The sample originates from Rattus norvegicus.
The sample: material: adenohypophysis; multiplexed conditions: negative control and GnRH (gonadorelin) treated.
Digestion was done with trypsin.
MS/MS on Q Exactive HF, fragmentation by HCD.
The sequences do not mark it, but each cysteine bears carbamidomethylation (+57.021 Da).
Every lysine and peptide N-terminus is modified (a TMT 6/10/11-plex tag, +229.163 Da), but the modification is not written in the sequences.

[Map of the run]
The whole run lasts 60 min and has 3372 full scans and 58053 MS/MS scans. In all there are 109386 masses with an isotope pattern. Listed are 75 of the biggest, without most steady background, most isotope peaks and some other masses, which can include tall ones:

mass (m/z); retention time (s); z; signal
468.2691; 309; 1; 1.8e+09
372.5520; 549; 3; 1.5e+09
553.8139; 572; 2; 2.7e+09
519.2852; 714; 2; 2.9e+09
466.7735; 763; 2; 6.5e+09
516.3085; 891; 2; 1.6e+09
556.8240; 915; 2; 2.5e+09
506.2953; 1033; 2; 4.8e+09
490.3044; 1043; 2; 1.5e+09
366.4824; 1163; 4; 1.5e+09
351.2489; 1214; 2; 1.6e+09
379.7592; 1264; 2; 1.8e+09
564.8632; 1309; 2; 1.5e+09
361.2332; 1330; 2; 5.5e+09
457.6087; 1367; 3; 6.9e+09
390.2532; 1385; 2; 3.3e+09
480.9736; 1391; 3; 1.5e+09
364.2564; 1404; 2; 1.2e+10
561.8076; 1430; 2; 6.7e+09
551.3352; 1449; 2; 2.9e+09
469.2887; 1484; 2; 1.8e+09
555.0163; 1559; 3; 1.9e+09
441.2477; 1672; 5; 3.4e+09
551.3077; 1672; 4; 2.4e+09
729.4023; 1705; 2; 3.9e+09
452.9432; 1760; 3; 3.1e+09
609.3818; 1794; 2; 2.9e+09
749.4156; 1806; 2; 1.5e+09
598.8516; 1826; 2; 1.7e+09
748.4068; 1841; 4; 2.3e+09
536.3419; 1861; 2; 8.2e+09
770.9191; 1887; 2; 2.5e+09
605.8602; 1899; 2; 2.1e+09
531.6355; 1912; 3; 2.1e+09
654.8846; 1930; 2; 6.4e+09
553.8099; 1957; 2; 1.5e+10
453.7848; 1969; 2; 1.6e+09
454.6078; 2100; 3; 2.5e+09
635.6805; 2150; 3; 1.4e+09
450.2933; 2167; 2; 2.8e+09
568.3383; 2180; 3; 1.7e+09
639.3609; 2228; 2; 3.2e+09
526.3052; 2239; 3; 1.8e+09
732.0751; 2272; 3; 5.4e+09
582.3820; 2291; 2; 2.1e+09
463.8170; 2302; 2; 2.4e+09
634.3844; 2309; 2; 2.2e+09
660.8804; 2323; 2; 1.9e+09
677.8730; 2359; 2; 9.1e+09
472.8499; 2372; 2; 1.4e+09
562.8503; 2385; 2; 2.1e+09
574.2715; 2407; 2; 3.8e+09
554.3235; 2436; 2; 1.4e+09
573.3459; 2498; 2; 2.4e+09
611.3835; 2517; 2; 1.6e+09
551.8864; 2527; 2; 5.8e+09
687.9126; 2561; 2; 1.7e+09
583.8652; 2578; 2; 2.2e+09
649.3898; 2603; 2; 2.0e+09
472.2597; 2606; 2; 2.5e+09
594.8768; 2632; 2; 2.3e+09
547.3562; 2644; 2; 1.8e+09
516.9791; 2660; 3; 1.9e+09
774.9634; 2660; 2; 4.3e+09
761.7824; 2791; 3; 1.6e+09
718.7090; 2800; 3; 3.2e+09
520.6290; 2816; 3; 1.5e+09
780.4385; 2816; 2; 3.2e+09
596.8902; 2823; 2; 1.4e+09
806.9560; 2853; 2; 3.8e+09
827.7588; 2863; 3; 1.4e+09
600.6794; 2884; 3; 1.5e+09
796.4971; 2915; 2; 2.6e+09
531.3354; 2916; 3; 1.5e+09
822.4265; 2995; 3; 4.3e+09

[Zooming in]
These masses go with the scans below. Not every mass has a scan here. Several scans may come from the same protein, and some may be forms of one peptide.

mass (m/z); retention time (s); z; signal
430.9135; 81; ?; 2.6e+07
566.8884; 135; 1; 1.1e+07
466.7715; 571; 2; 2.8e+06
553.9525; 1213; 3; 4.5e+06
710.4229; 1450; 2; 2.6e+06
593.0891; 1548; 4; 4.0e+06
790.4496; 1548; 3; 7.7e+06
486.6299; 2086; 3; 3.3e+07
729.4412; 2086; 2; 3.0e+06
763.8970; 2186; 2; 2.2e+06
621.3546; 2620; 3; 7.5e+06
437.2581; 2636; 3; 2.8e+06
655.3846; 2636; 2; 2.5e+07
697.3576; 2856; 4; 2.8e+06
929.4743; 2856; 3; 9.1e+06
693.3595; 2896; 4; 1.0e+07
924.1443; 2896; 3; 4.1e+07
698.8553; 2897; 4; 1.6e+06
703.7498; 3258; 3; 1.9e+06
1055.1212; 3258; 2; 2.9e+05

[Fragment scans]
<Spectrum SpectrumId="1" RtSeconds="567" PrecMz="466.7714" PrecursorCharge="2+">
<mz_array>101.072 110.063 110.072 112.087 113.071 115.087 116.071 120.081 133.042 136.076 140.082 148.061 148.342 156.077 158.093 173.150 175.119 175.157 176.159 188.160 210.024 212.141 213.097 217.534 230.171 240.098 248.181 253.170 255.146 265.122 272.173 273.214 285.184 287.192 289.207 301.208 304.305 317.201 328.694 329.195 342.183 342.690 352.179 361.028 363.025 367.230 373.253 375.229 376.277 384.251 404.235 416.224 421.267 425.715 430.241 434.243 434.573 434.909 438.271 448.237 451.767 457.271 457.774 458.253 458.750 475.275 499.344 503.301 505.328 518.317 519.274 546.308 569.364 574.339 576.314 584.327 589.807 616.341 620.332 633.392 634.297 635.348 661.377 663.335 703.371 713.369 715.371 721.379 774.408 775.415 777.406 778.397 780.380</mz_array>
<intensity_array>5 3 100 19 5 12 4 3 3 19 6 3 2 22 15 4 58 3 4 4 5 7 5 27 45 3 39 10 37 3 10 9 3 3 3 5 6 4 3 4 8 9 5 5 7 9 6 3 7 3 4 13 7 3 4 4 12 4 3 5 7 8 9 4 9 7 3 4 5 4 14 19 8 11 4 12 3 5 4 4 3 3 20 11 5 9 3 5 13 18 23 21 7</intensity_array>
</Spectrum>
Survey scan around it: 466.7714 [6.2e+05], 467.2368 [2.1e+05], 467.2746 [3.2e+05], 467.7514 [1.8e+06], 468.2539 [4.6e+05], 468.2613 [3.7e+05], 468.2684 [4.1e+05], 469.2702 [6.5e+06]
Candidate: SSVASPR
Assignment confidence: fairly confident, 95%
Source protein: Microtubule-associated protein 2 (Map2, P15146)
Fragment ions:
y(1): 175.119
y(2): 272.173
y(4): 430.241
y(6): 616.341
b(1): 317.201
b(2): 404.235
b(3): 503.301
b(4): 574.339
b(5): 661.377
y(1)-NH3: 158.093
y(2)-NH3: 255.146
a(1): 289.207
prec-NH3++: 458.253
immonium R-NH3: 112.087
whole tag: 230.171

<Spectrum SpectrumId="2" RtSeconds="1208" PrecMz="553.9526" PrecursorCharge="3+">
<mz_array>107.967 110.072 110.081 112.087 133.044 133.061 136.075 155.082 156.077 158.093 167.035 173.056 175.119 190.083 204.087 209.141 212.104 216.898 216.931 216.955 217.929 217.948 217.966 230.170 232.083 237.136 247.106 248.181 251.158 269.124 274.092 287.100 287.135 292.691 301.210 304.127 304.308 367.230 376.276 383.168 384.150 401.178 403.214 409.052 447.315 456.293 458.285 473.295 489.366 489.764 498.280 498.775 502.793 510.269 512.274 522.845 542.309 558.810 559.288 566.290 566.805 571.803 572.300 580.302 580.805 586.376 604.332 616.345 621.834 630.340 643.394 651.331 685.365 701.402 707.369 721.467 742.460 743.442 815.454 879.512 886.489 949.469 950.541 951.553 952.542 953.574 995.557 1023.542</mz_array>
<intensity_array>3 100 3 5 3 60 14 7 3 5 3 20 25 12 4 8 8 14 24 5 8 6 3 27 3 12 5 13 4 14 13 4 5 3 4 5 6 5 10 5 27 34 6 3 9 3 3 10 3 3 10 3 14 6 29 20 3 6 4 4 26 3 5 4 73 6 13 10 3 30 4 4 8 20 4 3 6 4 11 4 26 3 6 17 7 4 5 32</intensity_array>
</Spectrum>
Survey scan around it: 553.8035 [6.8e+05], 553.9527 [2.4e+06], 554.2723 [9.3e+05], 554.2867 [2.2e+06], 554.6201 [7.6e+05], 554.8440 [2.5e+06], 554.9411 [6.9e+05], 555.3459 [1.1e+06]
Candidate: VGSLDNAHHVPGGGN
Assignment confidence: confident, 99%
Source protein: Microtubule-associated protein 2 (Map2, P15146)
Fragment ions:
y(1): 133.061
y(2): 190.083
y(3): 247.106
y(4): 304.127
y(5): 401.178
b(3): 473.295
b(4): 586.376
b(5): 701.402
b(6): 815.454
b(7): 886.489
b(8): 1023.542
b(8)++: 512.274
b(9)++: 580.805
b(10)++: 630.340
b(12)++: 707.369
y(2)-NH3: 173.056
y(4)-NH3: 287.100
y(5)-NH3: 384.150
b(9)-H2O++: 571.803
b(9)-NH3++: 572.300
b(10)-NH3++: 621.834
int PG: 155.082
int HV-CO: 209.141
int PGG: 212.104
int HV: 237.136
int PGGG: 269.124
immonium H: 110.072
whole tag: 230.170

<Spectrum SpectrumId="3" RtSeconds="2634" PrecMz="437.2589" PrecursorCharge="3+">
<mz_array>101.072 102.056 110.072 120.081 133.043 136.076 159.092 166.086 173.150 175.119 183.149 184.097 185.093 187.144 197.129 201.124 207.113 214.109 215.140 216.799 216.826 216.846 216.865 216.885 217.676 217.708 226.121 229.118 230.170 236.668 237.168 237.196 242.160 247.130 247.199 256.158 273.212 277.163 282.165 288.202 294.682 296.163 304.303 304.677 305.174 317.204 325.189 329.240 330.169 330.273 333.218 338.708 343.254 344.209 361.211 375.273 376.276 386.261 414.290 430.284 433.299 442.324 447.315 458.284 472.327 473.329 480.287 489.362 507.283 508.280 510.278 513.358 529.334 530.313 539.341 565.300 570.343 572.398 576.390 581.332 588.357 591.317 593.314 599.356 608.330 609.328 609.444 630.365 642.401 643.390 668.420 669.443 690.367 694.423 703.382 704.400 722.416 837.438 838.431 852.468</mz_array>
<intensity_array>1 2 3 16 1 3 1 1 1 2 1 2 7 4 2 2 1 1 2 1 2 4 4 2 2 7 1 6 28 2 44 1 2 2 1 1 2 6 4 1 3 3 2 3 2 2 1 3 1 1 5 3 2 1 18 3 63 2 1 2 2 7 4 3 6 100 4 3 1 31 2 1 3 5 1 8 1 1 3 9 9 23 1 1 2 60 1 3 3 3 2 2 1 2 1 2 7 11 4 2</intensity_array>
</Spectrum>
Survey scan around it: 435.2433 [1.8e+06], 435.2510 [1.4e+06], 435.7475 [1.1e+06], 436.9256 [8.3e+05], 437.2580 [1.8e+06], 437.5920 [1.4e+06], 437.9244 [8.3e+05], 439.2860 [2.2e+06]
Candidate: MFTIDPK
Assignment confidence: fairly confident, 95%
Source protein: Microtubule-associated protein 2 (Map2, P15146)
Fragment ions:
y(1): 376.276
y(2): 473.329
y(2)++: 237.168
y(3): 588.357
y(3)++: 294.682
b(1): 361.211
b(2): 508.280
b(3): 609.328
b(4): 722.416
b(5): 837.438
y(3)-H2O: 570.343
b(3)-H2O: 591.317
b(4)-H2O: 704.400
a(1): 333.218
a(2): 480.287
a(3): 581.332
int TI-CO: 187.144
int TI-H2O: 197.129
int ID-CO: 201.124
int TI: 215.140
int ID: 229.118
int TID: 330.169
immonium F: 120.081
whole tag: 230.170

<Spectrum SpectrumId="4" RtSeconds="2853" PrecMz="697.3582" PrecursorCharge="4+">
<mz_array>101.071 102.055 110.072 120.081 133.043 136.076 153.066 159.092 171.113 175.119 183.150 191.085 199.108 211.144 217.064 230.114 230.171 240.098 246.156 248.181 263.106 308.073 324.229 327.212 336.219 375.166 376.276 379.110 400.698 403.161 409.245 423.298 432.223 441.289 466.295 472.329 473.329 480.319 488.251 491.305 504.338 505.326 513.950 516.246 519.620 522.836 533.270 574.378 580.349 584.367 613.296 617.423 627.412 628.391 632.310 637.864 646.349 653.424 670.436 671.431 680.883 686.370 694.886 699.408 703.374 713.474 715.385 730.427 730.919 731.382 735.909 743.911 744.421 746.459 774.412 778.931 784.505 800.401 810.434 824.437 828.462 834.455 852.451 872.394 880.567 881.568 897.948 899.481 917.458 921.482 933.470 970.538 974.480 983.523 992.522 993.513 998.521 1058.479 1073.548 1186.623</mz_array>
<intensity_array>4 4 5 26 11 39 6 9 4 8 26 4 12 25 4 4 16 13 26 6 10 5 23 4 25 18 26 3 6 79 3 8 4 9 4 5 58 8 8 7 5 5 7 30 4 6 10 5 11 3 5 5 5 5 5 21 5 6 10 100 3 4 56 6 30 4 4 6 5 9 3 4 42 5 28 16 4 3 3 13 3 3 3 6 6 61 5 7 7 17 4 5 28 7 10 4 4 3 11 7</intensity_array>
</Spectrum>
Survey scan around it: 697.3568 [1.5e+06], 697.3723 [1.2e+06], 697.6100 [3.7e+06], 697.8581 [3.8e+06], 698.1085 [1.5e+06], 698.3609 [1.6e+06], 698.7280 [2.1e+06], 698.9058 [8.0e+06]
Candidate: KICALDDNVCM(ox)AFAGLTADAR
Assignment confidence: confident, 99%
Source protein: a variant or close relative of Proteasome subunit alpha type-7 (Psma7, P48004)
Fragment ions:
y(1): 175.119
y(2): 246.156
y(4): 432.223
y(5): 533.270
y(6): 646.349
y(7): 703.374
y(8): 774.412
y(9): 921.482
y(10): 992.522
b(4)++: 466.295
b(5)++: 522.836
b(6)++: 580.349
b(7)++: 637.864
b(8)++: 694.886
b(9)++: 744.421
b(10)++: 824.437
b(11)++: 897.948
b(12)++: 933.470
y(5)-NH3: 516.246
y(10)-NH3++: 488.251
b(8)-NH3++: 686.370
b(9)-NH3++: 735.909
int CM(ox)A: 379.110
immonium F: 120.081
immonium C(cam): 133.043
whole tag: 230.171

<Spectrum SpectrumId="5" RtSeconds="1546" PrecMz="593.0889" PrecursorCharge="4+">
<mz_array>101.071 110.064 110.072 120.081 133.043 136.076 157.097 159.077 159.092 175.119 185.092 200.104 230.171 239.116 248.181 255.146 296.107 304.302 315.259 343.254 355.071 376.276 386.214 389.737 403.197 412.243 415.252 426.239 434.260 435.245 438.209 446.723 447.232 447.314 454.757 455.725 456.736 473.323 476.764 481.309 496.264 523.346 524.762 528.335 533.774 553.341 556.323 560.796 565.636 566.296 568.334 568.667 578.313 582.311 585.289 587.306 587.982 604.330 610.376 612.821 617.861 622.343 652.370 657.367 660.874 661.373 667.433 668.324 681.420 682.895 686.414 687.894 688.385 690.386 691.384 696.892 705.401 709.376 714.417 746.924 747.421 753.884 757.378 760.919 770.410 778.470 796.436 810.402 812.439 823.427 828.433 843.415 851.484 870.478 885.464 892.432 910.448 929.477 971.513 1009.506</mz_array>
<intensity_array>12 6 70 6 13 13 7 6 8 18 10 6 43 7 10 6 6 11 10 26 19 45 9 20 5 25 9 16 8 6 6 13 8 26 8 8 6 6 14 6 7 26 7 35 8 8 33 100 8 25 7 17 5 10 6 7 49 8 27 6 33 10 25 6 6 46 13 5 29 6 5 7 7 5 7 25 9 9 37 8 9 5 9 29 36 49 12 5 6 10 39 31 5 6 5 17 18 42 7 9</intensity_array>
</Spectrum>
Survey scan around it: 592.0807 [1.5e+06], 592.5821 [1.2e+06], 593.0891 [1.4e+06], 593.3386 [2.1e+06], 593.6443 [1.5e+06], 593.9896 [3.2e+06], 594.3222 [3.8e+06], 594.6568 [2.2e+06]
Candidate: KTTATSGESAQAPSAFK
Assignment confidence: confident, 98%
Source protein: Microtubule-associated protein 2 (Map2, P15146)
Fragment ions:
y(1): 376.276
y(2): 523.346
y(4): 681.420
y(5): 778.470
y(5)++: 389.737
b(5)++: 481.309
b(7)++: 553.341
b(8)++: 617.861
b(9)++: 661.373
b(10)++: 696.892
b(11)++: 760.919
b(12)++: 796.436
b(9)-H2O++: 652.370
b(10)-H2O++: 687.894
b(10)-NH3++: 688.385
int PSAF: 403.197
immonium Q: 101.071
immonium F: 120.081
whole tag: 230.171
Looks chimeric with: NALWHTGNTPGQVR (3+, m/z 593.99): y(1) 175.119, b(2) 415.252, b(3) 528.335, y(5) 556.323, y(6) 657.367, b(4) 714.417, y(8) 828.433, y(9) 929.477

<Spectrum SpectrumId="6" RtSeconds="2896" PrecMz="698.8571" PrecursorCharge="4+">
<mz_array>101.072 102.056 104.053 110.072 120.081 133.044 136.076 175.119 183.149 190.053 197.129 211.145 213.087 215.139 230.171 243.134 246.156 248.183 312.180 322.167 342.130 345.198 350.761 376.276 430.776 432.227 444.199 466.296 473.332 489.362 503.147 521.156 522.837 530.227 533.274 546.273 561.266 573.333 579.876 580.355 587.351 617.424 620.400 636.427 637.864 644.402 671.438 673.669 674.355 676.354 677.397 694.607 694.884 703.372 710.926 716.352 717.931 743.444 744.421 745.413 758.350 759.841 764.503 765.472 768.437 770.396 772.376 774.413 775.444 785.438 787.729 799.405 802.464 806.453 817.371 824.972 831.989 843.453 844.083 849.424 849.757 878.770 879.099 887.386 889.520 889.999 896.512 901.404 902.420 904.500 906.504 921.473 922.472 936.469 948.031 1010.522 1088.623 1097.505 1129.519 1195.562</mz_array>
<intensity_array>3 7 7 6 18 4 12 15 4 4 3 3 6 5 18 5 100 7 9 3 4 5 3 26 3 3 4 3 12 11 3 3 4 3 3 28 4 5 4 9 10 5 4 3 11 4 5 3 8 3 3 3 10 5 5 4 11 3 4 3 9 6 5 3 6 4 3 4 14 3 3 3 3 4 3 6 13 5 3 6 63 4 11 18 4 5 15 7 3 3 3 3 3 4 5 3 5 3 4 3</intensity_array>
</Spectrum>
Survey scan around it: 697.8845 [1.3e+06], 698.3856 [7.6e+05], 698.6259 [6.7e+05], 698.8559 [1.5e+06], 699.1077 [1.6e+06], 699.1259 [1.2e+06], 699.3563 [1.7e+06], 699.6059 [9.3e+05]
Candidate: no peptide assigned

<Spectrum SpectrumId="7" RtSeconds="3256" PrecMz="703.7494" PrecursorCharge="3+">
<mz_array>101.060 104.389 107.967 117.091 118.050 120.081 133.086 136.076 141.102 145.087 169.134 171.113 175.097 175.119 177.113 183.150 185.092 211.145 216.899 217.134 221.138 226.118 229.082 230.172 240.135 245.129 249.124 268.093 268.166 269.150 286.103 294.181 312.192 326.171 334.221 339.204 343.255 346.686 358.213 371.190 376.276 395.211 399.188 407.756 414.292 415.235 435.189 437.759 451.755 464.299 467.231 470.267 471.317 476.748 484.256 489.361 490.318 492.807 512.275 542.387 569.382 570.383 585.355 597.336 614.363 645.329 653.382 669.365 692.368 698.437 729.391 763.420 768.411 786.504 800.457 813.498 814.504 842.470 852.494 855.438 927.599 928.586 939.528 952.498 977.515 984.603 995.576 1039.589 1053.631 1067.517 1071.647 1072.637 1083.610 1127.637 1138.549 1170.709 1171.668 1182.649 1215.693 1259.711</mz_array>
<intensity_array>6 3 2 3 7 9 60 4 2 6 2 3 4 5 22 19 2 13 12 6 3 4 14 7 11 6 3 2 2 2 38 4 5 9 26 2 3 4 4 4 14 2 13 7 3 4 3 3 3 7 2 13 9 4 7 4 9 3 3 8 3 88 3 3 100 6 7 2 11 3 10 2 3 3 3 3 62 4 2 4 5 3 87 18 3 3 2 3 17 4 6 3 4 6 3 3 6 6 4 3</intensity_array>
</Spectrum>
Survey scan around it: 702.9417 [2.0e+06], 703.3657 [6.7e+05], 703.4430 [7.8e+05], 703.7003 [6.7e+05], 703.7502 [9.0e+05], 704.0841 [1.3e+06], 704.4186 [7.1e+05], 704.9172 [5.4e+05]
Candidate: LAGVPFLGSVPLDPQLTR
Assignment confidence: confident, 99%
Source protein: Cytosolic Fe-S cluster assembly factor NUBP2 (Nubp2, Q68FS1)
Fragment ions:
y(1): 175.119
y(5): 614.363
y(6): 729.391
y(7): 842.470
y(8): 939.528
y(8)++: 470.267
y(11): 1182.649
b(1): 343.255
b(2): 414.292
b(3): 471.317
b(4): 570.383
b(6): 814.504
b(8): 984.603
b(9): 1071.647
b(10): 1170.709
y(5)-NH3: 597.336
b(9)-H2O: 1053.631
a(4): 542.387
a(6): 786.504
int LG: 171.113
int PL-CO: 183.150
int PL: 211.145
int PF-CO: 217.134
int PQ: 226.118
int PF: 245.129
int PLD: 326.171
int PQL: 339.204
int PFL: 358.213
int PFLG: 415.235
immonium F: 120.081
whole tag: 230.172

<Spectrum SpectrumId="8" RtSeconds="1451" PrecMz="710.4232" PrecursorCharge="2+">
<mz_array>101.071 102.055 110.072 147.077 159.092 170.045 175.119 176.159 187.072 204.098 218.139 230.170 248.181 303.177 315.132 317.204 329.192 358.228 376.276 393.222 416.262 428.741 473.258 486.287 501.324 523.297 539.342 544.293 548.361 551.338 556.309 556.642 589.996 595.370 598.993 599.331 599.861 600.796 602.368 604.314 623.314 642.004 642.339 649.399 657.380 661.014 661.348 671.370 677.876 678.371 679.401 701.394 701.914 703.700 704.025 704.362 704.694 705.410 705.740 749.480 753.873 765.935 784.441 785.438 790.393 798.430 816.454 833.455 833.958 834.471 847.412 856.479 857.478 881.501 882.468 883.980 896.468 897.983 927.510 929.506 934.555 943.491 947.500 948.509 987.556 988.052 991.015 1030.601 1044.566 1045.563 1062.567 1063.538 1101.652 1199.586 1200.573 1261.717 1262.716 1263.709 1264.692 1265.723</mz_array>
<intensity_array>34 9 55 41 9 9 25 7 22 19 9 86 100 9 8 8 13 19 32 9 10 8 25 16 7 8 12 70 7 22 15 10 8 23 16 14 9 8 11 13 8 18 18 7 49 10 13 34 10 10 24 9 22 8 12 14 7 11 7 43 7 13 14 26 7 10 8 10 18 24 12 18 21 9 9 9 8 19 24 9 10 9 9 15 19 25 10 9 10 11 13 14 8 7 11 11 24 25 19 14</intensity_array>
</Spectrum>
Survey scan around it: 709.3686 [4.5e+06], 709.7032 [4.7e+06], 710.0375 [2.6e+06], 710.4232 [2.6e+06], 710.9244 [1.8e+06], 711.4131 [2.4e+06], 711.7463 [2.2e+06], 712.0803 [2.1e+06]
Candidate: QQGQPLYK
Assignment confidence: fairly confident, 90%
Source protein: Actin related protein 8 (Actr8, A0ABK0LPE7)
Fragment ions:
y(1): 376.276
y(2): 539.342
y(4): 749.480
y(6): 934.555
b(1): 358.228
b(2): 486.287
b(4): 671.370
b(6): 881.501
b(7): 1044.566
y(7)-NH3++: 523.297
prec-NH3++: 701.914
immonium Q: 101.071
whole tag: 230.170
b(7) M+1: 1045.563

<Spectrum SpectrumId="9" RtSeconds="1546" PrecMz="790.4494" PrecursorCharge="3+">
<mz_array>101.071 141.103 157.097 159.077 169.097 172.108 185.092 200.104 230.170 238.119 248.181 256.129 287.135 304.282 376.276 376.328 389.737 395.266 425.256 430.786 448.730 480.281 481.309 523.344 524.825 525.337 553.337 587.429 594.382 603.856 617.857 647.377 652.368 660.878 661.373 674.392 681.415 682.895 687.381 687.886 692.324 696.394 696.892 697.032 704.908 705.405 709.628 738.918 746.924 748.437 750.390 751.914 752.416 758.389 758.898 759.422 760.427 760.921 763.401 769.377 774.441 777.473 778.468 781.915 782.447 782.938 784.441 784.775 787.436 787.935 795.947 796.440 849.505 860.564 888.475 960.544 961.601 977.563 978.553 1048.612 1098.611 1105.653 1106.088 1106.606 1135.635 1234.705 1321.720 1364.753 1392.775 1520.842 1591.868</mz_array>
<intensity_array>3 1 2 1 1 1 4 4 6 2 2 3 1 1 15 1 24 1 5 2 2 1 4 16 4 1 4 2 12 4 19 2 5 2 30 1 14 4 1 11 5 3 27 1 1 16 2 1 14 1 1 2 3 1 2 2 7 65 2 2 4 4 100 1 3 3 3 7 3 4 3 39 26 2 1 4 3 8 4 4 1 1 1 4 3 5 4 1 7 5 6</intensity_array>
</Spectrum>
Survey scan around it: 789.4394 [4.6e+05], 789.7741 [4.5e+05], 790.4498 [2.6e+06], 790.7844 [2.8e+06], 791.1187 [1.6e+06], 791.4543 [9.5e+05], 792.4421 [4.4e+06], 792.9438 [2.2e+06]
The same neutral mass as scan 5, in a different charge state and at about the same time. Shared peaks include that scan's b(10)++, b(11)++, b(12)++, y(1), y(2), y(4), y(5) and y(5)++.
Candidate: KTTATSGESAQAPSAFK
Assignment confidence: confident, 99%
Source protein: Microtubule-associated protein 2 (Map2, P15146)
Fragment ions:
y(1): 376.276
y(2): 523.344
y(3): 594.382
y(4): 681.415
y(5): 778.468
y(5)++: 389.737
y(6): 849.505
y(6)++: 425.256
y(7): 977.563
y(9): 1135.635
b(1): 587.429
b(3)++: 395.266
b(4): 860.564
b(4)++: 430.786
b(5): 961.601
b(5)++: 481.309
b(6)++: 524.825
b(7)++: 553.337
b(8): 1234.705
b(8)++: 617.857
b(9)++: 661.373
b(10): 1392.775
b(10)++: 696.892
b(11): 1520.842
b(11)++: 760.921
b(12): 1591.868
b(12)++: 796.440
b(14)++: 888.475
y(7)-NH3: 960.544
y(7)-H2O++: 480.281
b(9)-H2O++: 652.368
b(10)-H2O++: 687.886
b(11)-H2O++: 751.914
b(12)-H2O++: 787.436
prec-H2O+++: 784.441
prec-NH3+++: 784.775
int AP-CO: 141.103
int PS-CO: 157.097
int SA: 159.077
int AP: 169.097
int AQ-CO: 172.108
int PS: 185.092
int AQ: 200.104
int APS-H2O: 238.119
int APS: 256.129
int SAQ: 287.135
immonium Q: 101.071
whole tag: 230.170
b(11)-H2O++ M+1: 752.416
b(12)-H2O++ M+1: 787.935

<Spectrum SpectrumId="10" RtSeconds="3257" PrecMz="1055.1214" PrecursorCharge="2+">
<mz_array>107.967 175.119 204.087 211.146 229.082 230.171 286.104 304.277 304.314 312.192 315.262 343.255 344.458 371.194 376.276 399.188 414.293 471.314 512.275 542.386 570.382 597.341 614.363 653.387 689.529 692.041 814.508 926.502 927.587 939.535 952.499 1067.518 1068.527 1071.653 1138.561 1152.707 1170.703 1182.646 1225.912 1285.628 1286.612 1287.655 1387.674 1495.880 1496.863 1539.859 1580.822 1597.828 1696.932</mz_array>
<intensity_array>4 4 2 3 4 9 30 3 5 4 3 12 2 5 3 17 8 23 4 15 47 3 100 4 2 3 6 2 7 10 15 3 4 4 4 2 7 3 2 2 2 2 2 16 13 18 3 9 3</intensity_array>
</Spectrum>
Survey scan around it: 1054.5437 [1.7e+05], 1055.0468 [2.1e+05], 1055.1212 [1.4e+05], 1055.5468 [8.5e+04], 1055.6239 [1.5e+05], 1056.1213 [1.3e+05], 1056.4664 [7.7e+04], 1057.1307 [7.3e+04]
Same neutral mass as scan 7, at another charge and at about the same time. The peaks in common include that scan's b(4), b(6), b(9), b(10), y(1), y(5), y(8) and y(11).
Candidate: LAGVPFLGSVPLDPQLTR
Assignment confidence: confident, 99%
Source protein: Cytosolic Fe-S cluster assembly factor NUBP2 (Nubp2, Q68FS1)
Fragment ions:
y(1): 175.119
y(5): 614.363
y(8): 939.535
y(11): 1182.646
y(14): 1539.859
b(1): 343.255
b(2): 414.293
b(3): 471.314
b(4): 570.382
b(6): 814.508
b(7): 927.587
b(9): 1071.653
b(10): 1170.703
b(13): 1495.880
y(5)-NH3: 597.341
b(10)-H2O: 1152.707
a(1): 315.262
a(4): 542.386
int PL: 211.146
whole tag: 230.171

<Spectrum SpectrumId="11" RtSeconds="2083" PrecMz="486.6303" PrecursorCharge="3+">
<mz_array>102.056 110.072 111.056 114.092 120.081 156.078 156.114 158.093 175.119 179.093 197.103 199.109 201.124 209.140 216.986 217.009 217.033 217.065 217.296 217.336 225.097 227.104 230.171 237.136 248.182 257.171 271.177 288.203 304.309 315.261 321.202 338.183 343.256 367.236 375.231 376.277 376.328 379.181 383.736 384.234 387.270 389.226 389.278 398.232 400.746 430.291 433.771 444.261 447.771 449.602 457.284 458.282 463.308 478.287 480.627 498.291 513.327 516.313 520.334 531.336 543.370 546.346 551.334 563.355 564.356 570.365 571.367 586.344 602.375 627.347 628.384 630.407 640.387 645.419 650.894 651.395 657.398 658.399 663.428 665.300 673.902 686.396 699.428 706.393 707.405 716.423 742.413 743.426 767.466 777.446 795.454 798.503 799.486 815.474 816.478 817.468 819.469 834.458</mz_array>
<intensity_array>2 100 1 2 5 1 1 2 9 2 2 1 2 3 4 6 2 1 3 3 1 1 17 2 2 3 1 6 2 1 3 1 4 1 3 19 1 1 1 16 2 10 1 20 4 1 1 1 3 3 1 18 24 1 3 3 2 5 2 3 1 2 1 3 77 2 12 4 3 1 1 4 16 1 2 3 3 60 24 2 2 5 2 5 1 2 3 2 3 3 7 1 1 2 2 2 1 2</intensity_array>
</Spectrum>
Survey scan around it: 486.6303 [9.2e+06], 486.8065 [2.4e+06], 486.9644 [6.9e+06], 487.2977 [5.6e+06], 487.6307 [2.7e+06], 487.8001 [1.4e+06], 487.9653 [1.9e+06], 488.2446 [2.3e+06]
Candidate: IDLSHVTSK
Assignment confidence: confident, 99%
Source protein: Microtubule-associated protein 2 (Map2, P15146)
Fragment ions:
y(1): 376.277
y(2): 463.308
y(3): 564.356
y(4): 663.428
y(5)++: 400.746
y(6)++: 444.261
b(1): 343.256
b(2): 458.282
b(3): 571.367
b(4): 658.399
b(5): 795.454
b(5)++: 398.232
b(6)++: 447.771
b(7)++: 498.291
y(3)-H2O: 546.346
y(4)-H2O: 645.419
b(4)-H2O: 640.387
b(5)-H2O: 777.446
b(5)-H2O++: 389.226
a(1): 315.261
a(2): 430.291
a(3): 543.370
a(4): 630.407
a(5): 767.466
prec-H2O+++: 480.627
int SH-CO: 197.103
int LS: 201.124
int HV-CO: 209.140
int SH: 225.097
int HV: 237.136
int LSH: 338.183
immonium H: 110.072
whole tag: 230.171

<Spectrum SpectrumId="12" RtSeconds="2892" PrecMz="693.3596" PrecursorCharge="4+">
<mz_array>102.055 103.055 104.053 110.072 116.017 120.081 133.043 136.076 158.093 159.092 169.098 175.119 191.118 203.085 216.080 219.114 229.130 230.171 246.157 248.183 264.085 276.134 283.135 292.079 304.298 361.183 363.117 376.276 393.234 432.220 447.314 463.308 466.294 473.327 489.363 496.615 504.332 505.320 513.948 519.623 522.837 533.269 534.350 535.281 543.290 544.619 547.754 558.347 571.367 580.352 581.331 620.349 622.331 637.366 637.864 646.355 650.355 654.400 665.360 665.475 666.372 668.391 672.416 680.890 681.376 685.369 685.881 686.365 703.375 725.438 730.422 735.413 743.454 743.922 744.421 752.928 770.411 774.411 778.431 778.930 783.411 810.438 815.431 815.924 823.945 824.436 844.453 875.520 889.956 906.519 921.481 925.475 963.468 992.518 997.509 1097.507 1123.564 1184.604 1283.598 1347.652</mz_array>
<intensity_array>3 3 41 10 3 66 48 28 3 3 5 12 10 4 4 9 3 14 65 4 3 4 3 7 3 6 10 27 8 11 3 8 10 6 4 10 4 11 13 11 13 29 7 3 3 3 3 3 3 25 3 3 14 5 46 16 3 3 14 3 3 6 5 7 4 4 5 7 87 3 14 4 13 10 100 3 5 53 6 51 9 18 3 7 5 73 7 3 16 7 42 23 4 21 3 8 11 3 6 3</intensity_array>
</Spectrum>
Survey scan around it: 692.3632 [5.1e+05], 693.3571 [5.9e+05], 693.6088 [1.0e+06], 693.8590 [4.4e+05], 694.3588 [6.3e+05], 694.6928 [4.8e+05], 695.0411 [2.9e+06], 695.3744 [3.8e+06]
Relative to scan 4, the neutral mass is about 15.99 Da lighter. The peaks in common include scan 4's y(2), y(4), y(5), y(6), y(7), y(8), y(9) and y(10). Shifted by that mass, divided by the ion's charge: that scan's b(11)++ to 889.956, b(12)++ to 925.475.
Candidate: KICALDDNVCMAFAGLTADAR
Assignment confidence: confident, 99%
Source protein: a variant or close relative of Proteasome subunit alpha type-7 (Psma7, P48004)
Fragment ions:
y(1): 175.119
y(2): 246.157
y(3): 361.183
y(4): 432.220
y(5): 533.269
y(6): 646.355
y(7): 703.375
y(8): 774.411
y(9): 921.481
y(10): 992.518
y(11): 1123.564
y(12): 1283.598
b(4)++: 466.294
b(5)++: 522.837
b(6)++: 580.352
b(7)++: 637.864
b(9)++: 744.421
b(10)++: 824.436
b(11)++: 889.956
b(12)++: 925.475
y(1)-NH3: 158.093
y(2)-NH3: 229.130
y(7)-H2O: 685.369
b(8)-H2O++: 685.881
b(9)-H2O++: 735.413
b(10)-H2O++: 815.431
b(10)-NH3++: 815.924
int AF-CO: 191.118
int MA: 203.085
int AF: 219.114
int CM-CO: 264.085
int FAG: 276.134
int CM: 292.079
int CMA: 363.117
immonium M: 104.053
immonium F: 120.081
immonium C(cam): 133.043
whole tag: 230.171

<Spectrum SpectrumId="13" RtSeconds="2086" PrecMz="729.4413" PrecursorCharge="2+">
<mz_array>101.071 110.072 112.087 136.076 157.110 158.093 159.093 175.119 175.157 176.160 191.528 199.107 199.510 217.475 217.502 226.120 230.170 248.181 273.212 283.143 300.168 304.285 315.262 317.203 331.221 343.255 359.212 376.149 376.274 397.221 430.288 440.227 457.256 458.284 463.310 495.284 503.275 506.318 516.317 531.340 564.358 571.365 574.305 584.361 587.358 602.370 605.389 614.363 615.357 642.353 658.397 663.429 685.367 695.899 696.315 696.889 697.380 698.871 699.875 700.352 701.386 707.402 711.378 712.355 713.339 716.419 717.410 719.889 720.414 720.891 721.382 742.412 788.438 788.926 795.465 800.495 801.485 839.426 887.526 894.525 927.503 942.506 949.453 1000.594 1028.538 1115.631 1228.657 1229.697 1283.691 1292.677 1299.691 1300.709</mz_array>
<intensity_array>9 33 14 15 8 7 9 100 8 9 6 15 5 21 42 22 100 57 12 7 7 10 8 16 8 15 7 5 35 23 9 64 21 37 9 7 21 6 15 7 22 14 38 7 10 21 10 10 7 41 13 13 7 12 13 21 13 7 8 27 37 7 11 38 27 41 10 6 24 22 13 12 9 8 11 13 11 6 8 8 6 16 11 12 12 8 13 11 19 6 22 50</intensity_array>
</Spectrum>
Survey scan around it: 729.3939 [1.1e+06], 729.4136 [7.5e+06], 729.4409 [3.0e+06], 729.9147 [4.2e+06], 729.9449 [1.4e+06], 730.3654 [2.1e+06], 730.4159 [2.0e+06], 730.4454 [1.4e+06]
Same neutral mass as scan 11, at another charge and at about the same time. The peaks in common include scan 11's b(2), b(3), b(4), b(5), y(1), y(2), y(3) and y(4).
Candidate: IDLSHVTSK
Assignment confidence: confident, 99%
Source protein: Microtubule-associated protein 2 (Map2, P15146)
Fragment ions:
y(1): 376.274
y(2): 463.310
y(3): 564.358
y(4): 663.429
y(5): 800.495
y(6): 887.526
y(7): 1000.594
y(8): 1115.631
b(1): 343.255
b(2): 458.284
b(3): 571.365
b(4): 658.397
b(5): 795.465
b(6): 894.525
a(1): 315.262
a(2): 430.288
immonium H: 110.072
whole tag: 230.170

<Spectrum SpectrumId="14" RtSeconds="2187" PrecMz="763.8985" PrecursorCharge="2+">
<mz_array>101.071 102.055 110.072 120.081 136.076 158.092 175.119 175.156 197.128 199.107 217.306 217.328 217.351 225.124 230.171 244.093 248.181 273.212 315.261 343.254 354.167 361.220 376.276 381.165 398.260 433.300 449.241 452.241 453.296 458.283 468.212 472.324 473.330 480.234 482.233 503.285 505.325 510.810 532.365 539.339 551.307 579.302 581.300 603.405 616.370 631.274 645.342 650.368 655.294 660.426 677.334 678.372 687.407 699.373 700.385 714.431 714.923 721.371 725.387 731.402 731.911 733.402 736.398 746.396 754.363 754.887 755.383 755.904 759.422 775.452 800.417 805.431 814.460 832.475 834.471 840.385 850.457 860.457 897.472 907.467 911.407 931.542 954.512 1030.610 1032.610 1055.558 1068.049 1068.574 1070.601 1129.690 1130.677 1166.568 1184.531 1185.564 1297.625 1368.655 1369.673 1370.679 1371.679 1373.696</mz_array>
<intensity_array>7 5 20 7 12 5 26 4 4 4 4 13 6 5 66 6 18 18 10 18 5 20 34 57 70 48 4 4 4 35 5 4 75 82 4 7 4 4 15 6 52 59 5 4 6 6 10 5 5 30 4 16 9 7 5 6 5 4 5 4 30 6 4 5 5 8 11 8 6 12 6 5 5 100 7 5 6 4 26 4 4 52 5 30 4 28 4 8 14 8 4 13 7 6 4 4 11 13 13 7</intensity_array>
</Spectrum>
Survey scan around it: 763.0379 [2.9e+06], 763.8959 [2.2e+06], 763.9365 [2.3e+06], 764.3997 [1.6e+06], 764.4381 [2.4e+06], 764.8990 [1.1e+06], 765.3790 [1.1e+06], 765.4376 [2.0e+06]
Candidate: LCLAYGGSDVSR
Assignment confidence: confident, 99%
Source protein: Actin related protein 8 (Actr8, A0ABK0LPE7)
Fragment ions:
y(1): 175.119
y(3): 361.220
y(8): 840.385
y(11): 1184.531
b(1): 343.254
b(2): 503.285
b(3): 616.370
b(4): 687.407
b(9): 1166.568
y(1)-NH3: 158.092
a(1): 315.261
prec-H2O++: 754.887
prec-NH3++: 755.383
immonium Y: 136.076
whole tag: 230.171

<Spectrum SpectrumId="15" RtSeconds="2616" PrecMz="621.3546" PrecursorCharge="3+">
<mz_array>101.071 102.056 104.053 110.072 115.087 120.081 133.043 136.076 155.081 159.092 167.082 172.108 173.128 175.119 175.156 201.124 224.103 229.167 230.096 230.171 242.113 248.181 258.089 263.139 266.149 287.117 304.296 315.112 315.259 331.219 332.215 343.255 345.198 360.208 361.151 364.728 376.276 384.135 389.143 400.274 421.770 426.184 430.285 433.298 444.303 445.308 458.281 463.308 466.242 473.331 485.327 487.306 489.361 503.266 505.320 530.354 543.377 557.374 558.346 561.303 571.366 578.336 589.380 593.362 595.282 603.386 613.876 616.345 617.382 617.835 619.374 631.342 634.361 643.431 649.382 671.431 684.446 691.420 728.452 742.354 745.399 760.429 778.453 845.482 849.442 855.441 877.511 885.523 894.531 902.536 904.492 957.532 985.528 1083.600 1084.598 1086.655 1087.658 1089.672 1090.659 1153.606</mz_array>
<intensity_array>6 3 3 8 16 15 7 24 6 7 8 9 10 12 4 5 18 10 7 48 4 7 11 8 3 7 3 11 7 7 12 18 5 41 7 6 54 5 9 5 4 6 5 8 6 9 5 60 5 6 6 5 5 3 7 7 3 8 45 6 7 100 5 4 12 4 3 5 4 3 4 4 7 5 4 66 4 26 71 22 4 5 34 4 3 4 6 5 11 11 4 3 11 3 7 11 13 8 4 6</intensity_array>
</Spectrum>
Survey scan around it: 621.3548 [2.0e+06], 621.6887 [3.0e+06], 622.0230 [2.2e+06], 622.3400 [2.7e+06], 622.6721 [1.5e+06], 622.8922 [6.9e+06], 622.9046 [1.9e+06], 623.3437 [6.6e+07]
Candidate: ISGAIGPCVSLN(deam)SK
Assignment confidence: confident, 99%
Source protein: Protein transport protein SEC23 (Sec23a, F7F6X6)
Fragment ions:
y(1): 376.276
y(2): 463.308
y(3): 578.336
y(4): 691.420
y(5): 778.453
b(1): 343.255
b(2): 430.285
b(3): 487.306
b(4): 558.346
b(5): 671.431
b(6): 728.452
b(8): 985.528
b(9): 1084.598
y(3)-NH3: 561.303
a(1): 315.259
a(4): 530.354
a(5): 643.431
int GP: 155.081
int SL-CO: 173.128
int SL: 201.124
int PC-CO: 230.096
int PC: 258.089
int GPC: 315.112
immonium C(cam): 133.043
whole tag: 230.171

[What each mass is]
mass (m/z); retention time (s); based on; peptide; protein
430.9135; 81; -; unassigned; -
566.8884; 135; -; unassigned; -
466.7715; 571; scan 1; SSVASPR; Map2
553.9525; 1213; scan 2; VGSLDNAHHVPGGGN; Map2
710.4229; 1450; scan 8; QQGQPLYK; Actr8
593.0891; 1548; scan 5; KTTATSGESAQAPSAFK; Map2
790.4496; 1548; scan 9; KTTATSGESAQAPSAFK; Map2
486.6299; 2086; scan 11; IDLSHVTSK; Map2
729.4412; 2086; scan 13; IDLSHVTSK; Map2
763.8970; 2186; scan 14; LCLAYGGSDVSR; Actr8
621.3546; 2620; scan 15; ISGAIGPCVSLN(deam)SK; Sec23a
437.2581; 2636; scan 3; MFTIDPK; Map2
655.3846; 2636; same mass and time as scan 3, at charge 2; MFTIDPK; Map2
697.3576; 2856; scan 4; KICALDDNVCM(ox)AFAGLTADAR; a variant or close relative of Psma7
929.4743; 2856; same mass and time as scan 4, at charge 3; KICALDDNVCM(ox)AFAGLTADAR; a variant or close relative of Psma7
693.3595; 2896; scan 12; KICALDDNVCMAFAGLTADAR; a variant or close relative of Psma7
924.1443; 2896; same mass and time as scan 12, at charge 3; KICALDDNVCMAFAGLTADAR; a variant or close relative of Psma7
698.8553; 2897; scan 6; unassigned; -
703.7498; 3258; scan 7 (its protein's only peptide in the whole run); LAGVPFLGSVPLDPQLTR; Nubp2 (rests on one peptide)
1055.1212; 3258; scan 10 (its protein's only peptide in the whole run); LAGVPFLGSVPLDPQLTR; Nubp2 (rests on one peptide)

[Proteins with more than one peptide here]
- Scans 1, 2, 3, 5, 9, 11 and 13: 5 peptides of Microtubule-associated protein 2 (Map2, P15146). These scans cover residues 662-668, 1512-1528, 1733-1741, 1774-1788 and 1820-1826 of its 1861 residues.
- Scans 8 and 14: 2 peptides of Actin related protein 8 (Actr8, A0ABK0LPE7). These scans cover residues 173-180 and 397-408 of its 675 residues.